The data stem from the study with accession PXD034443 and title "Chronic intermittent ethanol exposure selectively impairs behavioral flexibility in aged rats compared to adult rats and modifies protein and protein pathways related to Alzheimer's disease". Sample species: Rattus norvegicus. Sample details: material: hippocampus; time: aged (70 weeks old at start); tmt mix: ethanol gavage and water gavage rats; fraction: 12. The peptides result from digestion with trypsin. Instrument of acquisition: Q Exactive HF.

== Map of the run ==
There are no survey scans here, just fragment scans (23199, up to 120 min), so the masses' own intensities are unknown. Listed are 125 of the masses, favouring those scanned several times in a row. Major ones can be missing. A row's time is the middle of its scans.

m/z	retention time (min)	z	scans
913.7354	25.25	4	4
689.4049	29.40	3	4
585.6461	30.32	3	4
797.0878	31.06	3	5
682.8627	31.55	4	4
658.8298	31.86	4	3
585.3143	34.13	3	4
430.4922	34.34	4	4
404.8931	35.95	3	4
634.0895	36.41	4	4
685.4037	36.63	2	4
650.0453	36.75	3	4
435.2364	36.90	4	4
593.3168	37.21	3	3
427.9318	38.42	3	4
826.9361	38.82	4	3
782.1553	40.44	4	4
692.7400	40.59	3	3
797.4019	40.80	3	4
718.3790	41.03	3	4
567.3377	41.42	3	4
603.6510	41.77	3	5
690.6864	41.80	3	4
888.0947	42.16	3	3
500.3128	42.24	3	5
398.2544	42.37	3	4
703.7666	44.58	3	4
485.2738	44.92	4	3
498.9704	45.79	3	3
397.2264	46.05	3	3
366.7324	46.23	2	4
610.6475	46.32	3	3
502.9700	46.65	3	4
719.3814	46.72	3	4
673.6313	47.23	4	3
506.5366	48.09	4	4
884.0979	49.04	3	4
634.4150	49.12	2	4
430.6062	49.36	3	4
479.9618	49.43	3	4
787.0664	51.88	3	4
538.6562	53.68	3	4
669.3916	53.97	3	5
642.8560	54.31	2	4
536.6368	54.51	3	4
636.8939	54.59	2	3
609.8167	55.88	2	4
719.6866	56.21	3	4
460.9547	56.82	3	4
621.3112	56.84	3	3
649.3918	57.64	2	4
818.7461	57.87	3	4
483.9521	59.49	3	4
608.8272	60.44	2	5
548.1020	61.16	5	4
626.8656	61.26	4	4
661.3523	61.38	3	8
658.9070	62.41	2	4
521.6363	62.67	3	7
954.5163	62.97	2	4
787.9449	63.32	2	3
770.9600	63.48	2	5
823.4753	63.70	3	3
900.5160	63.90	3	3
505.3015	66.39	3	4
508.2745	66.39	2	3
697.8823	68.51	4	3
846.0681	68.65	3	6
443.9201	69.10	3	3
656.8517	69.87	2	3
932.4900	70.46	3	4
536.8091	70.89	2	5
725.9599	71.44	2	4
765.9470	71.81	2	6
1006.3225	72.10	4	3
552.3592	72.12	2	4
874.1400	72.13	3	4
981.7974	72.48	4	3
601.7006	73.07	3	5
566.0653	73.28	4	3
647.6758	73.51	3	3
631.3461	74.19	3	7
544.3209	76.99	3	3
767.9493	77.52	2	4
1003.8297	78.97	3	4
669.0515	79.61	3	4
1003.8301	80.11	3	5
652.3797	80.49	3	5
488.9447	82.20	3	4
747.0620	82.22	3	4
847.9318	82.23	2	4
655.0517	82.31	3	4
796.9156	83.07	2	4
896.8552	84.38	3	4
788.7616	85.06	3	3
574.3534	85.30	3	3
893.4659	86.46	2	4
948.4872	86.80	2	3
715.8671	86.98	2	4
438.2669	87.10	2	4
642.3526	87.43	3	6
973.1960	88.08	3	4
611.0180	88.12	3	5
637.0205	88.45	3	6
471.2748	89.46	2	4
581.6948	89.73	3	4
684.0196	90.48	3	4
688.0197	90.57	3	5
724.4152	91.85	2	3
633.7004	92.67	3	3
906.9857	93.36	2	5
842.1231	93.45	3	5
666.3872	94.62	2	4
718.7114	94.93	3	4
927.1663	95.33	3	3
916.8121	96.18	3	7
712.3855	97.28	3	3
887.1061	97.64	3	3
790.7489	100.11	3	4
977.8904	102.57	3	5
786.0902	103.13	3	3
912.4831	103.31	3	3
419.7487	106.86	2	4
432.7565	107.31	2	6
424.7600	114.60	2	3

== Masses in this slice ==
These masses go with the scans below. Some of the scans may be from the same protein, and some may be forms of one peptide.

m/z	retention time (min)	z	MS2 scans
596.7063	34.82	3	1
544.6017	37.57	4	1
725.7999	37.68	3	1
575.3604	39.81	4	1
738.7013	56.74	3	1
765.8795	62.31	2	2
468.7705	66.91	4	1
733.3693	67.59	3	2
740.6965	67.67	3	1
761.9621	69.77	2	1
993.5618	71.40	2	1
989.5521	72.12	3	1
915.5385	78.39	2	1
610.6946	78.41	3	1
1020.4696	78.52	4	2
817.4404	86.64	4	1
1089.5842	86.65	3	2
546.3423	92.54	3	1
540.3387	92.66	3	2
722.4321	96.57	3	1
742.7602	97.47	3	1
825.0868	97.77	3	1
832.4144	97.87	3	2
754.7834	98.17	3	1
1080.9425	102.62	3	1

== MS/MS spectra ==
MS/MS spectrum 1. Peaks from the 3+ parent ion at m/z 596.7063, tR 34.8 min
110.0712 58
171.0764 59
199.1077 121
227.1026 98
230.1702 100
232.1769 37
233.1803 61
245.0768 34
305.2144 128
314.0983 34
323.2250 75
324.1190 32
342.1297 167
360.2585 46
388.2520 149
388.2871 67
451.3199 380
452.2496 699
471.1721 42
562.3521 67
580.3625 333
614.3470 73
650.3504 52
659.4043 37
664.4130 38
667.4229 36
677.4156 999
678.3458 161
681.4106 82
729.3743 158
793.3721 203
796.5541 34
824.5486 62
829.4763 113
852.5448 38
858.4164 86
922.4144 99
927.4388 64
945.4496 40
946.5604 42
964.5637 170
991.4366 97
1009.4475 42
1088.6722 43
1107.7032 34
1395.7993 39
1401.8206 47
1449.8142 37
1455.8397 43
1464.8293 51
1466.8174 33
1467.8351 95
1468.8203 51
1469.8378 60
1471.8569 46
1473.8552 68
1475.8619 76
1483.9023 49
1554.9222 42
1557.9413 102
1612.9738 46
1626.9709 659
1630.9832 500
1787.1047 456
Matches:
- [+304.2071]-SK[+304.2071]PSVTEK[+304.2071] | 70%
- other | 30%
From: Microtubule-associated protein 1B (Map1b, P15205), if the peptide is right
What each peak is:
305.2144	intact tag
451.3199	y1
562.3521	y2-H2O
580.3625	y2
681.4106	y3
796.5541	a2
824.5486	b2
946.5604	y6-H2O
964.5637	y6
1107.7032	b5

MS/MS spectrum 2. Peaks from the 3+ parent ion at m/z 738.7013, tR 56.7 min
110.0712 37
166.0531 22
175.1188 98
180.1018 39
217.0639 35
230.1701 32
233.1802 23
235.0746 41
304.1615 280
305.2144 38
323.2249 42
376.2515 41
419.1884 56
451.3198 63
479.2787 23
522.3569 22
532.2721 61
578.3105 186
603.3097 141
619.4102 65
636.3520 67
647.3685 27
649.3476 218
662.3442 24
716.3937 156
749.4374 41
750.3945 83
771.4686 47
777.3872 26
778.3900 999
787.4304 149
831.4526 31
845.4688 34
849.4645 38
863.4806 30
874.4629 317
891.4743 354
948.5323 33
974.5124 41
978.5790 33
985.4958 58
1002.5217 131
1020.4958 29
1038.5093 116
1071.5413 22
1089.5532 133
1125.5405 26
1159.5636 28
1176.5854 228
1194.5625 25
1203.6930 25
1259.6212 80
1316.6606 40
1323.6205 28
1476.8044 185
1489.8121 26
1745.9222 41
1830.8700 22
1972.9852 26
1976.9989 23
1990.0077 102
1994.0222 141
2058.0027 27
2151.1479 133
Matches:
- [+304.2071]-ASDAEIM[+15.9949]SSQSALALDER | 99%
From: Microtubule-associated protein 1B (Map1b, P15205)
What each peak is:
175.1188	y1
217.0639	int M[+15.9949]S-H2O
235.0746	int M[+15.9949]S
304.1615	y2
305.2144	intact tag
376.2515	b1
419.1884	y3
532.2721	y4
578.3105	b3
603.3097	y5
649.3476	b4
716.3937	y6
750.3945	a5
778.3900	b5
787.4304	y7
863.4806	a6
874.4629	y8
891.4743	b6
974.5124	b7-CH4SO
985.4958	y9-NH3
1002.5217	y9
1020.4958	b7-H2O
1038.5093	b7
1071.5413	y10-H2O
1089.5532	y10
1125.5405	b8
1159.5636	y11-NH3
1176.5854	y11
1194.5625	b9-H2O
1259.6212	y12-CH4SO
1323.6205	y12

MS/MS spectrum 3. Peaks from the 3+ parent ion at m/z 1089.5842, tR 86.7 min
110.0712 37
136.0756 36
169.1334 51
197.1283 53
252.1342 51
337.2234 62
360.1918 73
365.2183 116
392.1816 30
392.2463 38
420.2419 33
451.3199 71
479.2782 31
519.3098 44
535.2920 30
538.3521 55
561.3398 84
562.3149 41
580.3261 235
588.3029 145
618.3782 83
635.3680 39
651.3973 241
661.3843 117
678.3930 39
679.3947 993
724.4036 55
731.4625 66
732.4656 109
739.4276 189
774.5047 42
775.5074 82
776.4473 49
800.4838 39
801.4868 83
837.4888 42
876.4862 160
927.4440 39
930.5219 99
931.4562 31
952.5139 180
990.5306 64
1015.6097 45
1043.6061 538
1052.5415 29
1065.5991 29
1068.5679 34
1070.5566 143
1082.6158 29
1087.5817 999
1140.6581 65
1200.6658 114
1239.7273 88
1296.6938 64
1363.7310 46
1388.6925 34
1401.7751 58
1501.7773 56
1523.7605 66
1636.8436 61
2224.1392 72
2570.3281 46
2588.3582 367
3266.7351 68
Matches:
- [+304.2071]-SSTVPPGLPVYLDLC[+57.0215]YIPNHSNSK[+304.2071] | 99%
From: Microtubule-associated protein 1B (Map1b, P15205)
What each peak is:
110.0712	H immonium
136.0756	Y immonium
169.1334	int VP-CO
197.1283	int VP
252.1342	int PPG
360.1918	int PVY
365.2183	int PPGL
392.1816	int YLD
392.2463	b1
451.3199	y1
479.2782	b2
535.2920	y7-H2O 2+
538.3521	y2
561.3398	int PPGLPV
562.3149	b3-H2O
580.3261	b3
588.3029	int PVYLD
635.3680	y3-NH3
651.3973	a4
661.3843	b4-H2O
679.3947	b4
739.4276	y4
776.4473	b5
876.4862	y5
930.5219	b7
990.5306	y6
1015.6097	a8
1043.6061	b8
1070.5566	y7-NH3
1087.5817	y7
1140.6581	b9
1200.6658	y8
1239.7273	b10
1363.7310	y9
1523.7605	y10
1636.8436	y11
2224.1392	y16
2570.3281	y20-H2O
2588.3582	y20
3266.7351	precursor

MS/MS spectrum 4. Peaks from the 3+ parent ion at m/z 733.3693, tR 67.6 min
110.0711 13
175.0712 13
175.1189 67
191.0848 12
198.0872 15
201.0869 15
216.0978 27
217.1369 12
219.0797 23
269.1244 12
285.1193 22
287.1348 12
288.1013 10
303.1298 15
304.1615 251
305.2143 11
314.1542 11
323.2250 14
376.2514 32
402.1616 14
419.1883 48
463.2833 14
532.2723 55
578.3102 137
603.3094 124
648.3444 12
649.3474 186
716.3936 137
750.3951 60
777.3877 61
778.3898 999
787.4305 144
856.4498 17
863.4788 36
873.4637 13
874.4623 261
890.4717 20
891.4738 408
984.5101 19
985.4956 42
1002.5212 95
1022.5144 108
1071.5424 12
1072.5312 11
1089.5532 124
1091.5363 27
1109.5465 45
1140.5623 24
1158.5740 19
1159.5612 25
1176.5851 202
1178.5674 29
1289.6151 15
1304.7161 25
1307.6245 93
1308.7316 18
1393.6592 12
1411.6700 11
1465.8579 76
Relative to scan 2, this peptide measures about 16.00 Da lighter. The peaks in common include scan 2's y4, y5, y6, y7, y8, y9, y10 and y11. Shifted by that mass: that scan's b7 to 1022.5144, b8 to 1109.5465, y12 to 1307.6245.
Matches:
- [+304.2071]-ASDAEIMSSQSALALDER | 99%
From: Microtubule-associated protein 1B (Map1b, P15205)
What each peak is:
175.0712	int SS
175.1189	y1
191.0848	int MS-CO
198.0872	int SQ-H2O
201.0869	int AE
216.0978	int SQ
219.0797	int MS
285.1193	int SSQ-H2O
287.1348	y2-NH3
303.1298	int SSQ
304.1615	y2
305.2143	intact tag
376.2514	b1
402.1616	y3-NH3
419.1883	y3
463.2833	b2
532.2723	y4
578.3102	b3
603.3094	y5
649.3474	b4
716.3936	y6
750.3951	a5
778.3898	b5
787.4305	y7
856.4498	y8-H2O
863.4788	a6
873.4637	b6-H2O
874.4623	y8
891.4738	b6
984.5101	y9-H2O
985.4956	y9-NH3
1002.5212	y9
1022.5144	b7
1071.5424	y10-H2O
1072.5312	y10-NH3
1089.5532	y10
1091.5363	b8-H2O
1109.5465	b8
1158.5740	y11-H2O
1159.5612	y11-NH3
1176.5851	y11
1178.5674	b9-H2O
1289.6151	y12-H2O
1307.6245	y12
1393.6592	b11-H2O
1411.6700	b11

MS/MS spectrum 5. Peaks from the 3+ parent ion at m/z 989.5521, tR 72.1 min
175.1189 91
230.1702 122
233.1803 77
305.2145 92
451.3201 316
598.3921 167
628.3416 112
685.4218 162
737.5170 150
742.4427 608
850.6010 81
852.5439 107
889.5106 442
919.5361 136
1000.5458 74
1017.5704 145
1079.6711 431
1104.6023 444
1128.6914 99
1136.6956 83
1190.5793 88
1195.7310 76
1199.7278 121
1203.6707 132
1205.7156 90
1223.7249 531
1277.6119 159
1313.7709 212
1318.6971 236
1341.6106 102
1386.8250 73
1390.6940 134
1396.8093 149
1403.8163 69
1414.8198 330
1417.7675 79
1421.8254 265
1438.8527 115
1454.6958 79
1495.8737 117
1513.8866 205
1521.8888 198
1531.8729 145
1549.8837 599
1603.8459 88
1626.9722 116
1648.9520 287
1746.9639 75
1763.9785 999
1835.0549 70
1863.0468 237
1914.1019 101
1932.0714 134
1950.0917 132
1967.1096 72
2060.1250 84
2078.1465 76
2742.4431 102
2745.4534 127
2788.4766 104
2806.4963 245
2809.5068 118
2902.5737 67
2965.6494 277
Matches:
- [+304.2071]-K[+304.2071]LGGDGSPTQVDVSQFGSFK[+304.2071] | 99%
From: Microtubule-associated protein 1B (Map1b, P15205)
What each peak is:
305.2145	intact tag
451.3201	y1
598.3921	y2
685.4218	y3
737.5170	b1
742.4427	y4
850.6010	b2
889.5106	y5
1000.5458	y6-NH3
1017.5704	y6
1079.6711	b5
1104.6023	y7
1136.6956	b6
1195.7310	a7
1203.6707	y8
1205.7156	b7-H2O
1223.7249	b7
1318.6971	y9
1403.8163	b9-H2O
1417.7675	y10
1421.8254	b9
1521.8888	a10
1531.8729	b10-H2O
1549.8837	b10
1648.9520	b11
1746.9639	b12-NH3
1763.9785	b12
1835.0549	a13
1863.0468	b13
1932.0714	b14-H2O
1950.0917	b14
2060.1250	b15-H2O
2078.1465	b15

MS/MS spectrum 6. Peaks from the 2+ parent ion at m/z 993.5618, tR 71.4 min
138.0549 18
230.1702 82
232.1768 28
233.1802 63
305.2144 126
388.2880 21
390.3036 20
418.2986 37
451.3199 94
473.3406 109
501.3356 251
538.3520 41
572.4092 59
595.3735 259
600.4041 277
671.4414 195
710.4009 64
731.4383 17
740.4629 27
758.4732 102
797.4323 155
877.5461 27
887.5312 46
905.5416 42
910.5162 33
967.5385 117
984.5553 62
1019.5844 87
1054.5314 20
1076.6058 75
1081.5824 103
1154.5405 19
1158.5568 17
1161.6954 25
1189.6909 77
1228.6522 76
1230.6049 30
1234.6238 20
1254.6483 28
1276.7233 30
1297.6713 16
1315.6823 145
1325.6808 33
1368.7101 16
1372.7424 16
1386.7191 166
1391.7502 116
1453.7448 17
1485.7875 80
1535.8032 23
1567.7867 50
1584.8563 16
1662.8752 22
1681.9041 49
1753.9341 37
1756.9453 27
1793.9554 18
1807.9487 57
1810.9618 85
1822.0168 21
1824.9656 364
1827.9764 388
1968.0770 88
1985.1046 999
Matches:
- [+304.2071]-PVVASFNGLSDGSK[+304.2071] | 99%
From: Microtubule-associated protein 1B (Map1b, P15205)
What each peak is:
305.2144	intact tag
451.3199	y1
473.3406	a2
501.3356	b2
538.3520	y2
572.4092	a3
595.3735	y3
600.4041	b3
671.4414	b4
710.4009	y4
740.4629	b5-H2O
758.4732	b5
797.4323	y5
877.5461	a6
887.5312	b6-H2O
905.5416	b6
910.5162	y6
967.5385	y7
984.5553	precursor-H2O 2+
1019.5844	b7
1076.6058	b8
1081.5824	y8
1161.6954	a9
1189.6909	b9
1228.6522	y9
1276.7233	b10
1297.6713	y10-H2O
1315.6823	y10
1368.7101	y11-H2O
1386.7191	y11
1391.7502	b11
1485.7875	y12
1535.8032	b13
1584.8563	y13

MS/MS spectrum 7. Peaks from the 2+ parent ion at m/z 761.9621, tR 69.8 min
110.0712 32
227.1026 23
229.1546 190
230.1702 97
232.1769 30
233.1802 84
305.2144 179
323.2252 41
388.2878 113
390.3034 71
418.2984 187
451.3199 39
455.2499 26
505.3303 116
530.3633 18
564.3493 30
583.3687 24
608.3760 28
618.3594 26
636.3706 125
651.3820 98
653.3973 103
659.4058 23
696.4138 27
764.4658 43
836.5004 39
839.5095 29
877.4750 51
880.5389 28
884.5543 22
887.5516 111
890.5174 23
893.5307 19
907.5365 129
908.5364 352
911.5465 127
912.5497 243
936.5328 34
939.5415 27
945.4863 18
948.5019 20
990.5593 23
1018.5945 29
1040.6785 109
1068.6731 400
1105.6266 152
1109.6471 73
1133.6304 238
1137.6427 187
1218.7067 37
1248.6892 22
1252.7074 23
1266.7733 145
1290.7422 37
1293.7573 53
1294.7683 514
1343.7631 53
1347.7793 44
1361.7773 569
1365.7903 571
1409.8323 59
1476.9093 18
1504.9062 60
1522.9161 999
Matches:
- [+304.2071]-LSMK[+304.2071]PEPL | 99%
From: Microtubule-associated protein 1B (Map1b, P15205)
What each peak is:
229.1546	y2
305.2144	intact tag
390.3034	a1
418.2984	b1
455.2499	y4
505.3303	b2
583.3687	b5 2+
608.3760	a3
618.3594	b3-H2O
636.3706	b3
651.3820	int SMK[+304.2071]
659.4058	int K[+304.2071]PE
696.4138	b7 2+
887.5516	y5
1018.5945	y6
1040.6785	a4
1068.6731	b4
1105.6266	y7
1266.7733	a6
1294.7683	b6
1522.9161	precursor

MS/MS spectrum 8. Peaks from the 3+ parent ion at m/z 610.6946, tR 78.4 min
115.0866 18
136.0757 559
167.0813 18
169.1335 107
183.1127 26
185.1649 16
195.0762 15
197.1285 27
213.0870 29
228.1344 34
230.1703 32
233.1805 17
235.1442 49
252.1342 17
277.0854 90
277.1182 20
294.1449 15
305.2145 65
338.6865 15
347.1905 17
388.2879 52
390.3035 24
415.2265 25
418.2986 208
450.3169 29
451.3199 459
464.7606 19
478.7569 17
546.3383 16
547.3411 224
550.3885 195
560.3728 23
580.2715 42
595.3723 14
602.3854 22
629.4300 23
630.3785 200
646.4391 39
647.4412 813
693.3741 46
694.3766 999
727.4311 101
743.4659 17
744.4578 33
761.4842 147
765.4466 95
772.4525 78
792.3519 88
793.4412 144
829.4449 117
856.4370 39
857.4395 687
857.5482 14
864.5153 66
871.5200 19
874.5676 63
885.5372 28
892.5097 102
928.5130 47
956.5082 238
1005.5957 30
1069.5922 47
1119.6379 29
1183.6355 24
Matches:
- [+304.2071]-LEM[+15.9949]YVLNPVK[+304.2071] | 99%
From: Microtubule-associated protein 1B (Map1b, P15205)
What each peak is:
136.0757	Y immonium
169.1335	int PV-CO
197.1285	int PV
228.1344	int LN
277.0854	int EM[+15.9949]
305.2145	intact tag
390.3035	a1
418.2986	b1
451.3199	y1
547.3411	b2
550.3885	y2
629.4300	y3-H2O
630.3785	b3-CH4SO
647.4412	y3
694.3766	b3
744.4578	y4-NH3
761.4842	y4
793.4412	b4-CH4SO
829.4449	a4
857.4395	b4
857.5482	y5-NH3
874.5676	y5
892.5097	b5-CH4SO
928.5130	a5
956.5082	b5
1005.5957	b6-CH4SO
1069.5922	b6
1119.6379	b7-CH4SO
1183.6355	b7

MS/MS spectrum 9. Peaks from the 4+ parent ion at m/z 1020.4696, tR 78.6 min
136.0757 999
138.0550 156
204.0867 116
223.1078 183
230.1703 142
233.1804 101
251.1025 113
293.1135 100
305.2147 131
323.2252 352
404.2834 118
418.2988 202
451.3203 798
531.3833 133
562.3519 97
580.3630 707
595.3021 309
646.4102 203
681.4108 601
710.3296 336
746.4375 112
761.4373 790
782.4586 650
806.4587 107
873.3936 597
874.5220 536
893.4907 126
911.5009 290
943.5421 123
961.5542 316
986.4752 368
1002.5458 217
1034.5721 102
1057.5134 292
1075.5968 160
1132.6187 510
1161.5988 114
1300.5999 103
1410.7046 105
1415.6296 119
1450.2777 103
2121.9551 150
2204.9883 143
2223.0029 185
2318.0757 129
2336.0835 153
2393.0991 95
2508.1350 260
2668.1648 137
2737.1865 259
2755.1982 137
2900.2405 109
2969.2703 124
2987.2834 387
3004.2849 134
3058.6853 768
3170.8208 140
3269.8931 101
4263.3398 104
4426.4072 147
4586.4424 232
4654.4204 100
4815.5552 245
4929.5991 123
Matches:
- [+304.2071]-LLDDISNGYDDTEDGGHTLGDC[+57.0215]SYSYETTEK[+304.2071] | 99%
From: Microtubule-associated protein 1B (Map1b, P15205)
What each peak is:
136.0757	Y immonium
223.1078	int SY-CO
251.1025	int SY
293.1135	int YE
305.2147	intact tag
418.2988	b1
451.3203	y1
531.3833	b2
562.3519	y2-H2O
580.3630	y2
646.4102	b3
681.4108	y3
761.4373	b4
782.4586	y4
874.5220	b5
893.4907	y5-H2O
911.5009	y5
943.5421	b6-H2O
961.5542	b6
1075.5968	b7
1132.6187	b8
1161.5988	y7
1410.7046	b10
2121.9551	b17
2204.9883	b18-H2O
2223.0029	b18
2318.0757	b19-H2O
2336.0835	b19
2393.0991	b20
2508.1350	b21
2668.1648	b22
2737.1865	b23-H2O
2755.1982	b23
2900.2405	b24-H2O
2987.2834	b25-H2O
3004.2849	y24

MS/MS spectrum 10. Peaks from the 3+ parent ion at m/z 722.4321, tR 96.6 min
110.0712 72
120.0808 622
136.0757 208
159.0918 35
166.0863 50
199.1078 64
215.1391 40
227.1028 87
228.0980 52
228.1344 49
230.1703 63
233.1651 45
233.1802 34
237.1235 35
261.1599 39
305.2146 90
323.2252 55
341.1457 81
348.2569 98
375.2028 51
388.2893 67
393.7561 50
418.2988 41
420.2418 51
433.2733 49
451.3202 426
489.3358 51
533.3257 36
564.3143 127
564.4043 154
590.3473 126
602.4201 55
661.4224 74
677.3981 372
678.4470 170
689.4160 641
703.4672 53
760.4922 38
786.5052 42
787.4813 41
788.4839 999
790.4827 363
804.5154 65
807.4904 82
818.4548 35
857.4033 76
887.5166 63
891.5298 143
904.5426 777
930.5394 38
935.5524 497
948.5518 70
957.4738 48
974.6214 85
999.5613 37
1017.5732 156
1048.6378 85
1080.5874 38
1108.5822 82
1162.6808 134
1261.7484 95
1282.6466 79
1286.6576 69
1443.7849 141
Matches:
- [+304.2071]-DLGVVFLNVPENLK[+304.2071] | 99%
From: Microtubule-associated protein 1B (Map1b, P15205)
What each peak is:
120.0808	F immonium
199.1078	int PE-CO
227.1028	int PE
228.1344	int LN
233.1651	int FL-CO
261.1599	int FL
305.2146	intact tag
341.1457	int PEN
375.2028	int FLN
420.2418	b1
451.3202	y1
533.3257	b2
564.4043	y2
590.3473	b3
661.4224	y3-NH3
678.4470	y3
689.4160	b4
760.4922	a5
788.4839	b5
807.4904	y4
887.5166	y5-NH3
904.5426	y5
935.5524	b6
1048.6378	b7
1162.6808	b8
1261.7484	b9

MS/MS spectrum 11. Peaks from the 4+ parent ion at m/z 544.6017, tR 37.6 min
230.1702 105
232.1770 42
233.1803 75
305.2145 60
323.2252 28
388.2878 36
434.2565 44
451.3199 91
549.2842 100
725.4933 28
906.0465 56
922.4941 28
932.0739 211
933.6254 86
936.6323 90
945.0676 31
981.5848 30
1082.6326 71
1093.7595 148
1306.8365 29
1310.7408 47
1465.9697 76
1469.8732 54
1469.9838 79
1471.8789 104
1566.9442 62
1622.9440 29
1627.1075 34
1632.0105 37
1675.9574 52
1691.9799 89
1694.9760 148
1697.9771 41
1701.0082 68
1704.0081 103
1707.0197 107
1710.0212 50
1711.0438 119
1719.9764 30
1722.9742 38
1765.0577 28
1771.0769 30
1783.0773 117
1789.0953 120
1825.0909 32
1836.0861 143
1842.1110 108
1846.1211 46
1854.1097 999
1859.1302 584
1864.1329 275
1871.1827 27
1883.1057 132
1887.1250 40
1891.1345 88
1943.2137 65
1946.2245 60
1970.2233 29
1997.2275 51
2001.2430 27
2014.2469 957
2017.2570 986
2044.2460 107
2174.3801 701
Matches:
- [+304.2071]-EDK[+304.2071]TPLK[+304.2071]K[+304.2071] | 90%
From: Microtubule-associated protein 1B (Map1b, P15205)
What each peak is:
305.2145	intact tag
434.2565	b1
451.3199	y1
549.2842	b2
981.5848	b3
1082.6326	b4
1093.7595	y4
1627.1075	y6

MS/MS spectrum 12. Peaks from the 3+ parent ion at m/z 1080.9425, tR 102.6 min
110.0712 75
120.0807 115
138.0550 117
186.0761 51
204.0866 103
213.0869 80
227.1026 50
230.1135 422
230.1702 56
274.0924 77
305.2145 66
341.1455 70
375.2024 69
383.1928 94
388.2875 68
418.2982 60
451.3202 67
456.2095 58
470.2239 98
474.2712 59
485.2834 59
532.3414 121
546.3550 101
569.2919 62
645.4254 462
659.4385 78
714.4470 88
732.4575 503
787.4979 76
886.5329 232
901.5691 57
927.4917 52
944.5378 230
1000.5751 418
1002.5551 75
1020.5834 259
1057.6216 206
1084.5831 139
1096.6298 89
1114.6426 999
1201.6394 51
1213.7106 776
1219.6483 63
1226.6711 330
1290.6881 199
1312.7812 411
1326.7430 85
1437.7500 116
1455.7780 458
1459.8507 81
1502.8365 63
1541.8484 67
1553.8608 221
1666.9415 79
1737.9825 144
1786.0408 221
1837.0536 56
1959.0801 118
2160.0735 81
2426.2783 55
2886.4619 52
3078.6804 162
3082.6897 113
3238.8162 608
Matches:
- [+304.2071]-NLISPDLGVVFLNVPENLK[+304.2071]NPEPN | 98%
From: Microtubule-associated protein 1B (Map1b, P15205)
What each peak is:
120.0807	F immonium
213.0869	y2-NH3
227.1026	int PE
230.1135	y2
305.2145	intact tag
341.1455	y3-H2O
375.2024	int FLN
383.1928	int PDLG
456.2095	y4
474.2712	int VFLN
532.3414	b2
645.4254	b3
714.4470	b4-H2O
732.4575	b4
886.5329	int PENLK[+304.2071]
944.5378	b6
1000.5751	int PENLK[+304.2071]N
1002.5551	y6
1057.6216	b7
1096.6298	b8-H2O
1114.6426	b8
1213.7106	b9
1312.7812	b10
1455.7780	y10
1459.8507	b11
1786.0408	b14

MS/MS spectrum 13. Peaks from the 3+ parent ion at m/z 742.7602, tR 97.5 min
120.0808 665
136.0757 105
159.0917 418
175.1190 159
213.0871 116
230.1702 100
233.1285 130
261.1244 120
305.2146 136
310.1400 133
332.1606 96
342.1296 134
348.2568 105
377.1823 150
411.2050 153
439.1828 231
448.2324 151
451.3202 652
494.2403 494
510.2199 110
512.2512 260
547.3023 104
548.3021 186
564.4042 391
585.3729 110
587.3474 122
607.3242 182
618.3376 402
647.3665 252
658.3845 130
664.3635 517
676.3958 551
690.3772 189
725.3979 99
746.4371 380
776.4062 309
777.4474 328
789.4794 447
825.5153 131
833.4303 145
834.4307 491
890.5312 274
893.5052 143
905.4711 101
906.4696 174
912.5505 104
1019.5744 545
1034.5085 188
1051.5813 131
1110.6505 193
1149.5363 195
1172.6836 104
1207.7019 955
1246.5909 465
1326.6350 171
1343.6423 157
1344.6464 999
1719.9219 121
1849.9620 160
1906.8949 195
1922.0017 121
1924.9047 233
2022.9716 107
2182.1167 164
Matches:
- [+304.2071]-PFDLLEPPTSGGFLK[+304.2071] | 50%
- [+304.2071]-PFDILEPPTSGGFLK[+304.2071] | 50%
The I/L forms fit the peaks equally well.
From: Microtubule-associated protein 1B (Map1b, P15205) (or a close relative)
What each peak is, assuming the first:
120.0808	F immonium
305.2146	intact tag
451.3202	y1
564.4042	y2
664.3635	b3
777.4474	b4
825.5153	y5
890.5312	b5
912.5505	y6
1019.5744	b6
1110.6505	y8
1207.7019	y9

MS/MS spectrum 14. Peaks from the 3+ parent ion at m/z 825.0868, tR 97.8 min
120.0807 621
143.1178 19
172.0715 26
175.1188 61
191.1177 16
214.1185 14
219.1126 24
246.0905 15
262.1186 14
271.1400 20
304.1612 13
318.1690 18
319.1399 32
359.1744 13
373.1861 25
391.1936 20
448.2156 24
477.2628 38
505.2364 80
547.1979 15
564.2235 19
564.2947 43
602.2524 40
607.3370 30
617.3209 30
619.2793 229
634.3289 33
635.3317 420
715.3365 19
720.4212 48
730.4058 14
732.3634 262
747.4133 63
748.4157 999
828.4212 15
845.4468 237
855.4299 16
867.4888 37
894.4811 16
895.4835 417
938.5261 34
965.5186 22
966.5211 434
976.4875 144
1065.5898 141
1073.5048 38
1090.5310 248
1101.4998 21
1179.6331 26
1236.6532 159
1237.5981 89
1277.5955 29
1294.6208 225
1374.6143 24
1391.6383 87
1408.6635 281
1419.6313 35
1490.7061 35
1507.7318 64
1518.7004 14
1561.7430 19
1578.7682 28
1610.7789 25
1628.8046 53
Matches:
- [+304.2071]-GDSALFAVNGFNMLINGGSER | 99%
From: Microtubule-associated protein 1B (Map1b, P15205)
What each peak is:
120.0807	F immonium
172.0715	int NG
175.1188	y1
191.1177	int FA-CO
214.1185	int VN
219.1126	int FA
246.0905	int NM
262.1186	int FN
271.1400	int VNG
304.1612	y2
319.1399	int NGF
359.1744	int NML
373.1861	y3-H2O
391.1936	y3
448.2156	y4
477.2628	b2
505.2364	y5
564.2947	b3
602.2524	y6-NH3
607.3370	a4
617.3209	b4-H2O
619.2793	y6
635.3317	b4
715.3365	y7-NH3
720.4212	a5
730.4058	b5-H2O
732.3634	y7
748.4157	b5
828.4212	y8-NH3
845.4468	y8
867.4888	a6
895.4835	b6
938.5261	a7
966.5211	b7
976.4875	y9
1065.5898	b8
1073.5048	y10-NH3
1090.5310	y10
1179.6331	b9
1236.6532	b10
1237.5981	y11
1277.5955	y12-NH3
1294.6208	y12
1391.6383	y13-NH3
1408.6635	y13
1490.7061	y14-NH3
1507.7318	y14
1561.7430	y15-NH3
1578.7682	y15
1628.8046	b13

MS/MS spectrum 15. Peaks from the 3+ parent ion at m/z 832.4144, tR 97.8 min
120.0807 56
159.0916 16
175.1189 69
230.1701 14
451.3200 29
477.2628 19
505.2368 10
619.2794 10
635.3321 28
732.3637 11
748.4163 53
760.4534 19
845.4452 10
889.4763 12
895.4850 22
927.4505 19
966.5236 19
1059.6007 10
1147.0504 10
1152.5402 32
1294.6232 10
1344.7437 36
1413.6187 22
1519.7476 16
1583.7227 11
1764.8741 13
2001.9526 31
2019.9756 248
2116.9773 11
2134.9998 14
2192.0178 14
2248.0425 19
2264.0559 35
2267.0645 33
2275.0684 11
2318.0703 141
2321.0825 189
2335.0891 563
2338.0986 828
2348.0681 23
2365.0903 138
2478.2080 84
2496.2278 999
Matches: not identified

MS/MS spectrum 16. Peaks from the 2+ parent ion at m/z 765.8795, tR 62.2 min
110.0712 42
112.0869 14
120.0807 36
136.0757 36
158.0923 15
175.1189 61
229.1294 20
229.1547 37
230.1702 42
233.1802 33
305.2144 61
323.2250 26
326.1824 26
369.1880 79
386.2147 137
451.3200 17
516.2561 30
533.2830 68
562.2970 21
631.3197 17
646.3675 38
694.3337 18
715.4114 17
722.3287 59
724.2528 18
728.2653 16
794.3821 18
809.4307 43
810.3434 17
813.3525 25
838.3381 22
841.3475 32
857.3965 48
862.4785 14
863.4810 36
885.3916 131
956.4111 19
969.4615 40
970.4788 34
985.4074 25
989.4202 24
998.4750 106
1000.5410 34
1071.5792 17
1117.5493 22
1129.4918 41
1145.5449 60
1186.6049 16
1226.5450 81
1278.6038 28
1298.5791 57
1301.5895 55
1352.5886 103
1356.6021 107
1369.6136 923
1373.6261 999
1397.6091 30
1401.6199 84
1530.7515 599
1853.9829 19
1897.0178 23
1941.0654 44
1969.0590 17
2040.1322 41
Matches:
- [+304.2071]-PC[+57.0215]C[+57.0215]YIFPGGR | 99%
From: Microtubule-associated protein 1B (Map1b, P15205) (or a close relative)
What each peak is:
112.0869	R-NH3 immonium
120.0807	F immonium
136.0757	Y immonium
158.0923	y1-NH3
175.1189	y1
305.2144	intact tag
369.1880	y4-NH3
386.2147	y4
516.2561	y5-NH3
533.2830	y5
562.2970	b2
646.3675	y6
694.3337	a3
722.3287	b3
809.4307	y7
857.3965	a4
885.3916	b4
969.4615	y8
970.4788	a5
998.4750	b5
1117.5493	a6
1129.4918	y9
1145.5449	b6
1530.7515	precursor

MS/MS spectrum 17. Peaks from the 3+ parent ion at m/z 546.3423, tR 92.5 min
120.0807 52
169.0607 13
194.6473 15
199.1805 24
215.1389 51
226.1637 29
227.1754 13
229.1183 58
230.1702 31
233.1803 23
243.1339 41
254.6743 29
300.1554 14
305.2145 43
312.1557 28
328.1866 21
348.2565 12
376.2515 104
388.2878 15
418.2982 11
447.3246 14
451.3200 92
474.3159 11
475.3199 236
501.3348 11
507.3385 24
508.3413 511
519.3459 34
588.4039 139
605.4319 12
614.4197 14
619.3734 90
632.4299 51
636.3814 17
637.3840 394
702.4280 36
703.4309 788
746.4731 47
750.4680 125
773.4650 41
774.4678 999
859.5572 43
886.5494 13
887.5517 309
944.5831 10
Matches:
- [+304.2071]-AVLDALLEGK[+304.2071] | 99%
From: Microtubule-associated protein 1B (Map1b, P15205) (or a close relative)
What each peak is:
199.1805	int LL-CO
215.1389	int LE-CO
226.1637	y1 2+
227.1754	int LL
229.1183	int LD
243.1339	int LE
254.6743	y2 2+
300.1554	int LDA
305.2145	intact tag
328.1866	int VLD
348.2565	a1
376.2515	b1
447.3246	a2
451.3200	y1
475.3199	b2
508.3413	y2
588.4039	b3
619.3734	y3-H2O
637.3840	y3
703.4309	b4
746.4731	a5
750.4680	y4
774.4678	b5
859.5572	a6
887.5517	b6

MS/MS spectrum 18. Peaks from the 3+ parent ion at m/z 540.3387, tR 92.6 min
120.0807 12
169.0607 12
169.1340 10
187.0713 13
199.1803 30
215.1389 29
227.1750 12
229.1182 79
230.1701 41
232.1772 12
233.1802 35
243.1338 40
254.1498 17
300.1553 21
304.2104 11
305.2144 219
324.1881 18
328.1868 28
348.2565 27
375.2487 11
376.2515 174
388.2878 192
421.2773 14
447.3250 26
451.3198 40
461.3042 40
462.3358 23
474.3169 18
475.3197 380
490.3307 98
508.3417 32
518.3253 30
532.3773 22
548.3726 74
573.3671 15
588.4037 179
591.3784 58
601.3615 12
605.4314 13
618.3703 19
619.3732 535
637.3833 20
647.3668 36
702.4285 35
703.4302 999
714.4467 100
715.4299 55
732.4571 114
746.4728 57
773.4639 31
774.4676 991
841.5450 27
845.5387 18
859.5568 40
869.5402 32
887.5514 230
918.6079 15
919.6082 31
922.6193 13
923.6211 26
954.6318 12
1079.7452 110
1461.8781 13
Relative to scan 17, this peptide measures about 18.01 Da lighter. The peaks in common include scan 17's b1, b2, b3, b4, b5, b6, y1 and y2. Moved by the same mass: that scan's y3 to 619.3732, y4 to 732.4571.
Matches:
- [+304.2071]-AVLDALLE[-18.0106]GK[+304.2071] | 90%
From: Microtubule-associated protein 1B (Map1b, P15205) (or a close relative)
What each peak is:
169.0607	int E[-18.0106]G
187.0713	int DA
199.1803	int LL-CO
227.1750	int LL
229.1182	int LD
300.1553	int LDA
305.2144	intact tag
328.1868	int VLD
348.2565	a1
376.2515	b1
447.3250	a2
451.3198	y1
475.3197	b2
490.3307	y2-H2O
508.3417	y2
588.4037	b3
601.3615	y3-H2O
619.3732	y3
703.4302	b4
714.4467	y4-H2O
715.4299	y4-NH3
732.4571	y4
746.4728	a5
774.4676	b5
845.5387	y5
859.5568	a6
869.5402	b6-H2O
887.5514	b6

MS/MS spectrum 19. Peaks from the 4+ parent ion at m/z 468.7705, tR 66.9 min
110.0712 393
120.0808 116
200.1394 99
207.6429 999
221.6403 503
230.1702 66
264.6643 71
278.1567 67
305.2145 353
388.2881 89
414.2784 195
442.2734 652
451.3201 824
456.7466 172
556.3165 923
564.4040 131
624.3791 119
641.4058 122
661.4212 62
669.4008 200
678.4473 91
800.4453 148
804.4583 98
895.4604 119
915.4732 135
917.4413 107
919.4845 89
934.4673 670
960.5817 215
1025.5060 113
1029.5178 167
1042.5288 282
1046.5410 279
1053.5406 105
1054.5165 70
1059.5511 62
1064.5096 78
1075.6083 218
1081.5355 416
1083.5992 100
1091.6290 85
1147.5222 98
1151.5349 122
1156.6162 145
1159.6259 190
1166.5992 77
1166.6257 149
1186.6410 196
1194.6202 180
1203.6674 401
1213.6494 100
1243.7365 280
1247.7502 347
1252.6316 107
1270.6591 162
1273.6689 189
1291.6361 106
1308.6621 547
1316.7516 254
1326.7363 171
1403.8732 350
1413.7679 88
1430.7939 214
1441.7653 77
Matches:
- [+304.2071]-HNLQDFINIK[+304.2071], carrying a sodium ion in place of a proton (+21.982 Da) at an undetermined site | 90%
From: Microtubule-associated protein 1B (Map1b, P15205)
What each peak is:
110.0712	H immonium
120.0808	F immonium
221.6403	b1 2+
305.2145	intact tag
414.2784	a1
442.2734	b1
451.3201	y1
556.3165	b2
564.4040	y2
641.4058	a3
661.4212	y3-NH3
669.4008	b3
678.4473	y3
917.4413	b5-NH3
934.4673	b5
1053.5406	a6
1064.5096	b6-NH3
1075.6083	y6
1081.5355	b6
1166.6257	a7
1186.6410	y7-NH3
1194.6202	b7
1203.6674	y7
1291.6361	b8-NH3
1308.6621	b8
1316.7516	y8
1413.7679	y9-NH3
1430.7939	y9

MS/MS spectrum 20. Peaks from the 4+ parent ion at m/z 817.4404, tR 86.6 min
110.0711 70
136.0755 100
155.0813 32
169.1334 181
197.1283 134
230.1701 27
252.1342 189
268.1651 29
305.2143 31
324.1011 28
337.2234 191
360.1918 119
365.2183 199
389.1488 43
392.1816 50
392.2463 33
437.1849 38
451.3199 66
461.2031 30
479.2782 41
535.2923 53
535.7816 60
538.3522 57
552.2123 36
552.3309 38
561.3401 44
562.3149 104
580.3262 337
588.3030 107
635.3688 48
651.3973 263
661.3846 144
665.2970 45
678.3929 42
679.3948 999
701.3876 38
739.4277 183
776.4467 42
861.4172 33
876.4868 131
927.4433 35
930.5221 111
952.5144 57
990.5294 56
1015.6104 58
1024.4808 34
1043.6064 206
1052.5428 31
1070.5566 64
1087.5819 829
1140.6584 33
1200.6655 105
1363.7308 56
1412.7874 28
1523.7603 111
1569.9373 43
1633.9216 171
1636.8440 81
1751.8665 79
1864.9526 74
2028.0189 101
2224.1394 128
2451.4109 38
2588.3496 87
Same neutral mass as scan 3, at another charge and at about the same time. Shared peaks include scan 3's y6, y7, y8, y9, y10, y11, y16 and y20.
Matches:
- [+304.2071]-SSTVPPGLPVYLDLC[+57.0215]YIPNHSNSK[+304.2071] | 99%
From: Microtubule-associated protein 1B (Map1b, P15205)
What each peak is:
110.0711	H immonium
136.0755	Y immonium
155.0813	int PG
169.1334	int VP-CO
197.1283	int VP
252.1342	int PPG
268.1651	int PGL
305.2143	intact tag
324.1011	int C[+57.0215]Y
360.1918	int PVY
365.2183	int PPGL
389.1488	int DLC[+57.0215]
392.1816	int YLD
392.2463	b1
437.1849	int LC[+57.0215]Y
451.3199	y1
479.2782	b2
535.2923	y7-H2O 2+
535.7816	y7-NH3 2+
538.3522	y2
552.2123	int DLC[+57.0215]Y
552.3309	a3
561.3401	int PPGLPV
562.3149	b3-H2O
580.3262	b3
588.3030	int PVYLD
635.3688	y3-NH3
651.3973	a4
661.3846	b4-H2O
679.3948	b4
701.3876	int PVYLDL
739.4277	y4
776.4467	b5
876.4868	y5
930.5221	b7
990.5294	y6
1015.6104	a8
1043.6064	b8
1070.5566	y7-NH3
1087.5819	y7
1140.6584	b9
1200.6655	y8
1363.7308	y9
1523.7603	y10
1636.8440	y11
1751.8665	y12
1864.9526	y13
2028.0189	y14
2224.1394	y16
2588.3496	y20

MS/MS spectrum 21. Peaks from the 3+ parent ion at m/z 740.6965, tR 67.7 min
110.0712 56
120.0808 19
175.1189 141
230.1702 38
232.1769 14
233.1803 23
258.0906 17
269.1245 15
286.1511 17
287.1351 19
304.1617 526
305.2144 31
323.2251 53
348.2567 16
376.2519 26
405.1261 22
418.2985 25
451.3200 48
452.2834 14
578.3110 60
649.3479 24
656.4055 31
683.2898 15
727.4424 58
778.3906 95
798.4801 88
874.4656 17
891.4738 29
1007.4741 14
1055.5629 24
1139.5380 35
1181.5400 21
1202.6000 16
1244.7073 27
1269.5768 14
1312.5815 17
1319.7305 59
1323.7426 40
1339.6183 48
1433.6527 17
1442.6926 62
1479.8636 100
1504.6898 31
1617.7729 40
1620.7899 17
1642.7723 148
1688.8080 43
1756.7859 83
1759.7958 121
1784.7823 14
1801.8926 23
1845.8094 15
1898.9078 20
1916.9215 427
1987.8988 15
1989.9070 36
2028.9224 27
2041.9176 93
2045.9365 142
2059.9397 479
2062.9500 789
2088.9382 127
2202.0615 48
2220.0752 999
Matches: unknown

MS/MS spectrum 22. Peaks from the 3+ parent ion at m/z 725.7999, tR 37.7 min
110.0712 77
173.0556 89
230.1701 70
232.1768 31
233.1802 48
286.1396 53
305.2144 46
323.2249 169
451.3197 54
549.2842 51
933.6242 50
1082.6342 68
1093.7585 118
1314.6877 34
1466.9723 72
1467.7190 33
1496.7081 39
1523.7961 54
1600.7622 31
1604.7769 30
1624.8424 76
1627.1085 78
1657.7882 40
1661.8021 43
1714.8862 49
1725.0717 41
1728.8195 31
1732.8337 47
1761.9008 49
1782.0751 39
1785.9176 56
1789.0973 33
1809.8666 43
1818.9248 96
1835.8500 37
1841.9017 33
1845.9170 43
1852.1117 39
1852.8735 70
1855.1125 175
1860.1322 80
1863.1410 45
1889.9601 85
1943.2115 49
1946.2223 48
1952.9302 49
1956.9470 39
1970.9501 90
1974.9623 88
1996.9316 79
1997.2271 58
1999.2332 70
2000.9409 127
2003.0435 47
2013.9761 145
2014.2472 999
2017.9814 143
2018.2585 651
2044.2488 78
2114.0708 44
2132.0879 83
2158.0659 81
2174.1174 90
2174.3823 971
The same neutral mass as scan 11, in a different charge state and at about the same time. Shared peaks include scan 11's b2, b4, y1, y4 and y6.
Matches:
- [+304.2071]-EDK[+304.2071]TPLK[+304.2071]K[+304.2071] | 90%
From: Microtubule-associated protein 1B (Map1b, P15205)
What each peak is:
305.2144	intact tag
451.3197	y1
549.2842	b2
1082.6342	b4
1093.7585	y4
1627.1085	y6
1725.0717	b7

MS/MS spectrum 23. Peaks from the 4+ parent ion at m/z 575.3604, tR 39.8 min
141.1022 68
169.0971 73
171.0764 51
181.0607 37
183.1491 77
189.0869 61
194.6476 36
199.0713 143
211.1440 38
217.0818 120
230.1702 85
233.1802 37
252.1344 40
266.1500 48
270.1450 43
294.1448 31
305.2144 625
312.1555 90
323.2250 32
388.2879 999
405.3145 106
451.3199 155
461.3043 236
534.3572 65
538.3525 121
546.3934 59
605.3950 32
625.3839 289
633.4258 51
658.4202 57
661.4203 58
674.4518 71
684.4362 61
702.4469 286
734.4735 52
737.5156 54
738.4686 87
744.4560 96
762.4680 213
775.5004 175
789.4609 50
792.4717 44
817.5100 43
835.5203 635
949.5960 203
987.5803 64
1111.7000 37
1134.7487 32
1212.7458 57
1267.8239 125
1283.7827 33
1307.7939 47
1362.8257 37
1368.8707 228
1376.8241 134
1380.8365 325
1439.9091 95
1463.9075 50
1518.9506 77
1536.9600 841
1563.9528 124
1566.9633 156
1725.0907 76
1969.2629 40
Matches:
- ESLK[+304.2071]PATK[+304.2071]PLSSK[+304.2071] | 99%
From: Microtubule-associated protein 1B (Map1b, P15205)
What each peak is:
141.1022	int PA-CO
169.0971	int PA
183.1491	int PL-CO
189.0869	a2
199.0713	b2-H2O
211.1440	int PL
217.0818	b2
252.1344	int PAT-H2O
270.1450	int PAT
305.2144	intact tag
312.1555	b3-H2O
451.3199	y1
534.3572	int TK[+304.2071]
538.3525	y2
546.3934	int LK[+304.2071]
605.3950	int ATK[+304.2071]
625.3839	y3
633.4258	int SLK[+304.2071]
702.4469	int K[+304.2071]PAT
734.4735	a4
738.4686	y4
744.4560	b4-H2O
762.4680	b4
817.5100	y5-H2O
835.5203	y5
1267.8239	y6
1368.8707	y7
1439.9091	y8
1463.9075	b8
1518.9506	y9-H2O
1536.9600	y9
1969.2629	y10

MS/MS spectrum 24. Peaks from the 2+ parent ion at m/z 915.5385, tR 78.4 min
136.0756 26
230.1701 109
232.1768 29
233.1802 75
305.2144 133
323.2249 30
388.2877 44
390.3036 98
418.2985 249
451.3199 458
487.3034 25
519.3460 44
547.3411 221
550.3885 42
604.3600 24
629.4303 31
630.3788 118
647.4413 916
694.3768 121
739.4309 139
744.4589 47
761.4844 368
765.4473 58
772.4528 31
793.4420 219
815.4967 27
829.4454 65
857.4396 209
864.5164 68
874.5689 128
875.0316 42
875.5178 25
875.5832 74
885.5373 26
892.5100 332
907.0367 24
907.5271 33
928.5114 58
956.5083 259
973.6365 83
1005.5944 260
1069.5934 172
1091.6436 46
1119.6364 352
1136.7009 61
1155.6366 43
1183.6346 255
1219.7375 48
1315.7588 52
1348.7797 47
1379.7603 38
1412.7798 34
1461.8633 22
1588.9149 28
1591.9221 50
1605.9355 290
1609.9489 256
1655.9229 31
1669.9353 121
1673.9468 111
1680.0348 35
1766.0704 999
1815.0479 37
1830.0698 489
Same neutral mass as scan 8, at another charge and at about the same time. The peaks in common include scan 8's b5, b6, b7, y1, y2, y3, y4 and y5.
Matches:
- [+304.2071]-LEM[+15.9949]YVLNPVK[+304.2071] | 99%
From: Microtubule-associated protein 1B (Map1b, P15205)
What each peak is:
136.0756	Y immonium
305.2144	intact tag
390.3036	a1
418.2985	b1
451.3199	y1
519.3460	a2
547.3411	b2
550.3885	y2
629.4303	y3-H2O
630.3788	b3-CH4SO
647.4413	y3
694.3768	b3
744.4589	y4-NH3
761.4844	y4
793.4420	b4-CH4SO
829.4454	a4
857.4396	b4
874.5689	y5
892.5100	b5-CH4SO
928.5114	a5
956.5083	b5
973.6365	y6
1005.5944	b6-CH4SO
1069.5934	b6
1119.6364	b7-CH4SO
1136.7009	y7
1155.6366	a7
1183.6346	b7
1219.7375	y8-CH4SO
1315.7588	b9-CH4SO
1348.7797	y9-CH4SO
1379.7603	b9
1412.7798	y9
1830.0698	precursor

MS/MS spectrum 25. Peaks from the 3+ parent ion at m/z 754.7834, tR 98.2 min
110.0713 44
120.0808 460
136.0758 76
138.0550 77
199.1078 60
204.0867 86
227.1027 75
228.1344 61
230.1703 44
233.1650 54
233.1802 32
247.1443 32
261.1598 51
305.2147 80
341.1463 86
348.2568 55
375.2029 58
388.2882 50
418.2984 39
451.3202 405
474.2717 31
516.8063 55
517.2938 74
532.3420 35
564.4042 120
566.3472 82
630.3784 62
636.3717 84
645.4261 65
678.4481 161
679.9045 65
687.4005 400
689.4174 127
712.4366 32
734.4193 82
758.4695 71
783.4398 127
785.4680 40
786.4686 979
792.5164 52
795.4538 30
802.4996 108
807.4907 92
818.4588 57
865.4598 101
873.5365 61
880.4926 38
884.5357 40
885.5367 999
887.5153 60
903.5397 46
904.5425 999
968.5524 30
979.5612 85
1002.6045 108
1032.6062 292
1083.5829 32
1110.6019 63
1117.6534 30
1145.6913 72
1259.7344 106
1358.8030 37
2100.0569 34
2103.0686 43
Against scan 10, the neutral mass is about 97.05 Da heavier. Recurring here: that scan's y1, y2, y3, y4 and y5. Shifted by that mass: scan 10's b1 to 517.2938 (b2 here), b2 to 630.3784 (b3 here), b3 to 687.4005 (b4 here), b4 to 786.4686 (b5 here), b5 to 885.5367 (b6 here).
Matches:
- [+304.2071]-PDLGVVFLNVPENLK[+304.2071] | 99%
From: Microtubule-associated protein 1B (Map1b, P15205)
What each peak is:
120.0808	F immonium
199.1078	int PE-CO
227.1027	int PE
228.1344	int LN
233.1650	int FL-CO
247.1443	int VF
261.1598	int FL
305.2147	intact tag
341.1463	int PEN
375.2029	int FLN
451.3202	y1
474.2717	int VFLN
517.2938	b2
564.4042	y2
630.3784	b3
678.4481	y3
687.4005	b4
758.4695	a5
786.4686	b5
807.4907	y4
873.5365	y13 2+
885.5367	b6
887.5153	y5-NH3
904.5425	y5
1032.6062	b7
1117.6534	y7
1145.6913	b8
1259.7344	b9
1358.8030	b10

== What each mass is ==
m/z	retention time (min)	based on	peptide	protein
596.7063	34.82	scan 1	[+304.2071]-SK[+304.2071]PSVTEK[+304.2071] (uncertain)	Map1b, if the peptide is right
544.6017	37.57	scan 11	[+304.2071]-EDK[+304.2071]TPLK[+304.2071]K[+304.2071]	Map1b
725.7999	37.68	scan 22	[+304.2071]-EDK[+304.2071]TPLK[+304.2071]K[+304.2071]	Map1b
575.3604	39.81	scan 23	ESLK[+304.2071]PATK[+304.2071]PLSSK[+304.2071]	Map1b
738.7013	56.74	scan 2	[+304.2071]-ASDAEIM[+15.9949]SSQSALALDER	Map1b
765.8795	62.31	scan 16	[+304.2071]-PC[+57.0215]C[+57.0215]YIFPGGR	Map1b (or a close relative)
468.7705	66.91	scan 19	[+304.2071]-HNLQDFINIK[+304.2071], carrying a sodium ion in place of a proton (+21.982 Da) at an undetermined site	Map1b
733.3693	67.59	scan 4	[+304.2071]-ASDAEIMSSQSALALDER	Map1b
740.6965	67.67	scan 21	unassigned	-
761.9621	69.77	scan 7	[+304.2071]-LSMK[+304.2071]PEPL	Map1b
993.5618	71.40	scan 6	[+304.2071]-PVVASFNGLSDGSK[+304.2071]	Map1b
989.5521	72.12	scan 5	[+304.2071]-K[+304.2071]LGGDGSPTQVDVSQFGSFK[+304.2071]	Map1b
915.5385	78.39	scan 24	[+304.2071]-LEM[+15.9949]YVLNPVK[+304.2071]	Map1b
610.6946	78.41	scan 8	[+304.2071]-LEM[+15.9949]YVLNPVK[+304.2071]	Map1b
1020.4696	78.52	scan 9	[+304.2071]-LLDDISNGYDDTEDGGHTLGDC[+57.0215]SYSYETTEK[+304.2071]	Map1b
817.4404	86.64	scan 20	[+304.2071]-SSTVPPGLPVYLDLC[+57.0215]YIPNHSNSK[+304.2071]	Map1b
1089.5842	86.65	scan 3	[+304.2071]-SSTVPPGLPVYLDLC[+57.0215]YIPNHSNSK[+304.2071]	Map1b
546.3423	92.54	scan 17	[+304.2071]-AVLDALLEGK[+304.2071]	Map1b (or a close relative)
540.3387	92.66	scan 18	[+304.2071]-AVLDALLE[-18.0106]GK[+304.2071]	Map1b (or a close relative)
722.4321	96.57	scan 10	[+304.2071]-DLGVVFLNVPENLK[+304.2071]	Map1b
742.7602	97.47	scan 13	[+304.2071]-PFDLLEPPTSGGFLK[+304.2071] (I or L uncertain)	Map1b (or a close relative)
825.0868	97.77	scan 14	[+304.2071]-GDSALFAVNGFNMLINGGSER	Map1b
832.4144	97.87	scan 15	unassigned	-
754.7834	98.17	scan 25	[+304.2071]-PDLGVVFLNVPENLK[+304.2071]	Map1b
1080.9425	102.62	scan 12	[+304.2071]-NLISPDLGVVFLNVPENLK[+304.2071]NPEPN	Map1b

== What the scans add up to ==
- Scans 2, 3, 4, 5, 6, 7, 8, 9, 10, 11, 12, 13, 14, 16, 17, 18, 19, 20, 22, 23, 24 and 25: 17 peptides of Microtubule-associated protein 1B (Map1b, P15205). These scans cover residues 204-213, 242-256, 260-290, 348-371, 391-398, 420-429, 543-555, 662-669, 1171-1184, 1470-1507, 1976-2006, 2340-2363 and 2393-2402 of its 2461 residues. 3 of the peptides could also come from a close relative. Scan 1 may belong here too.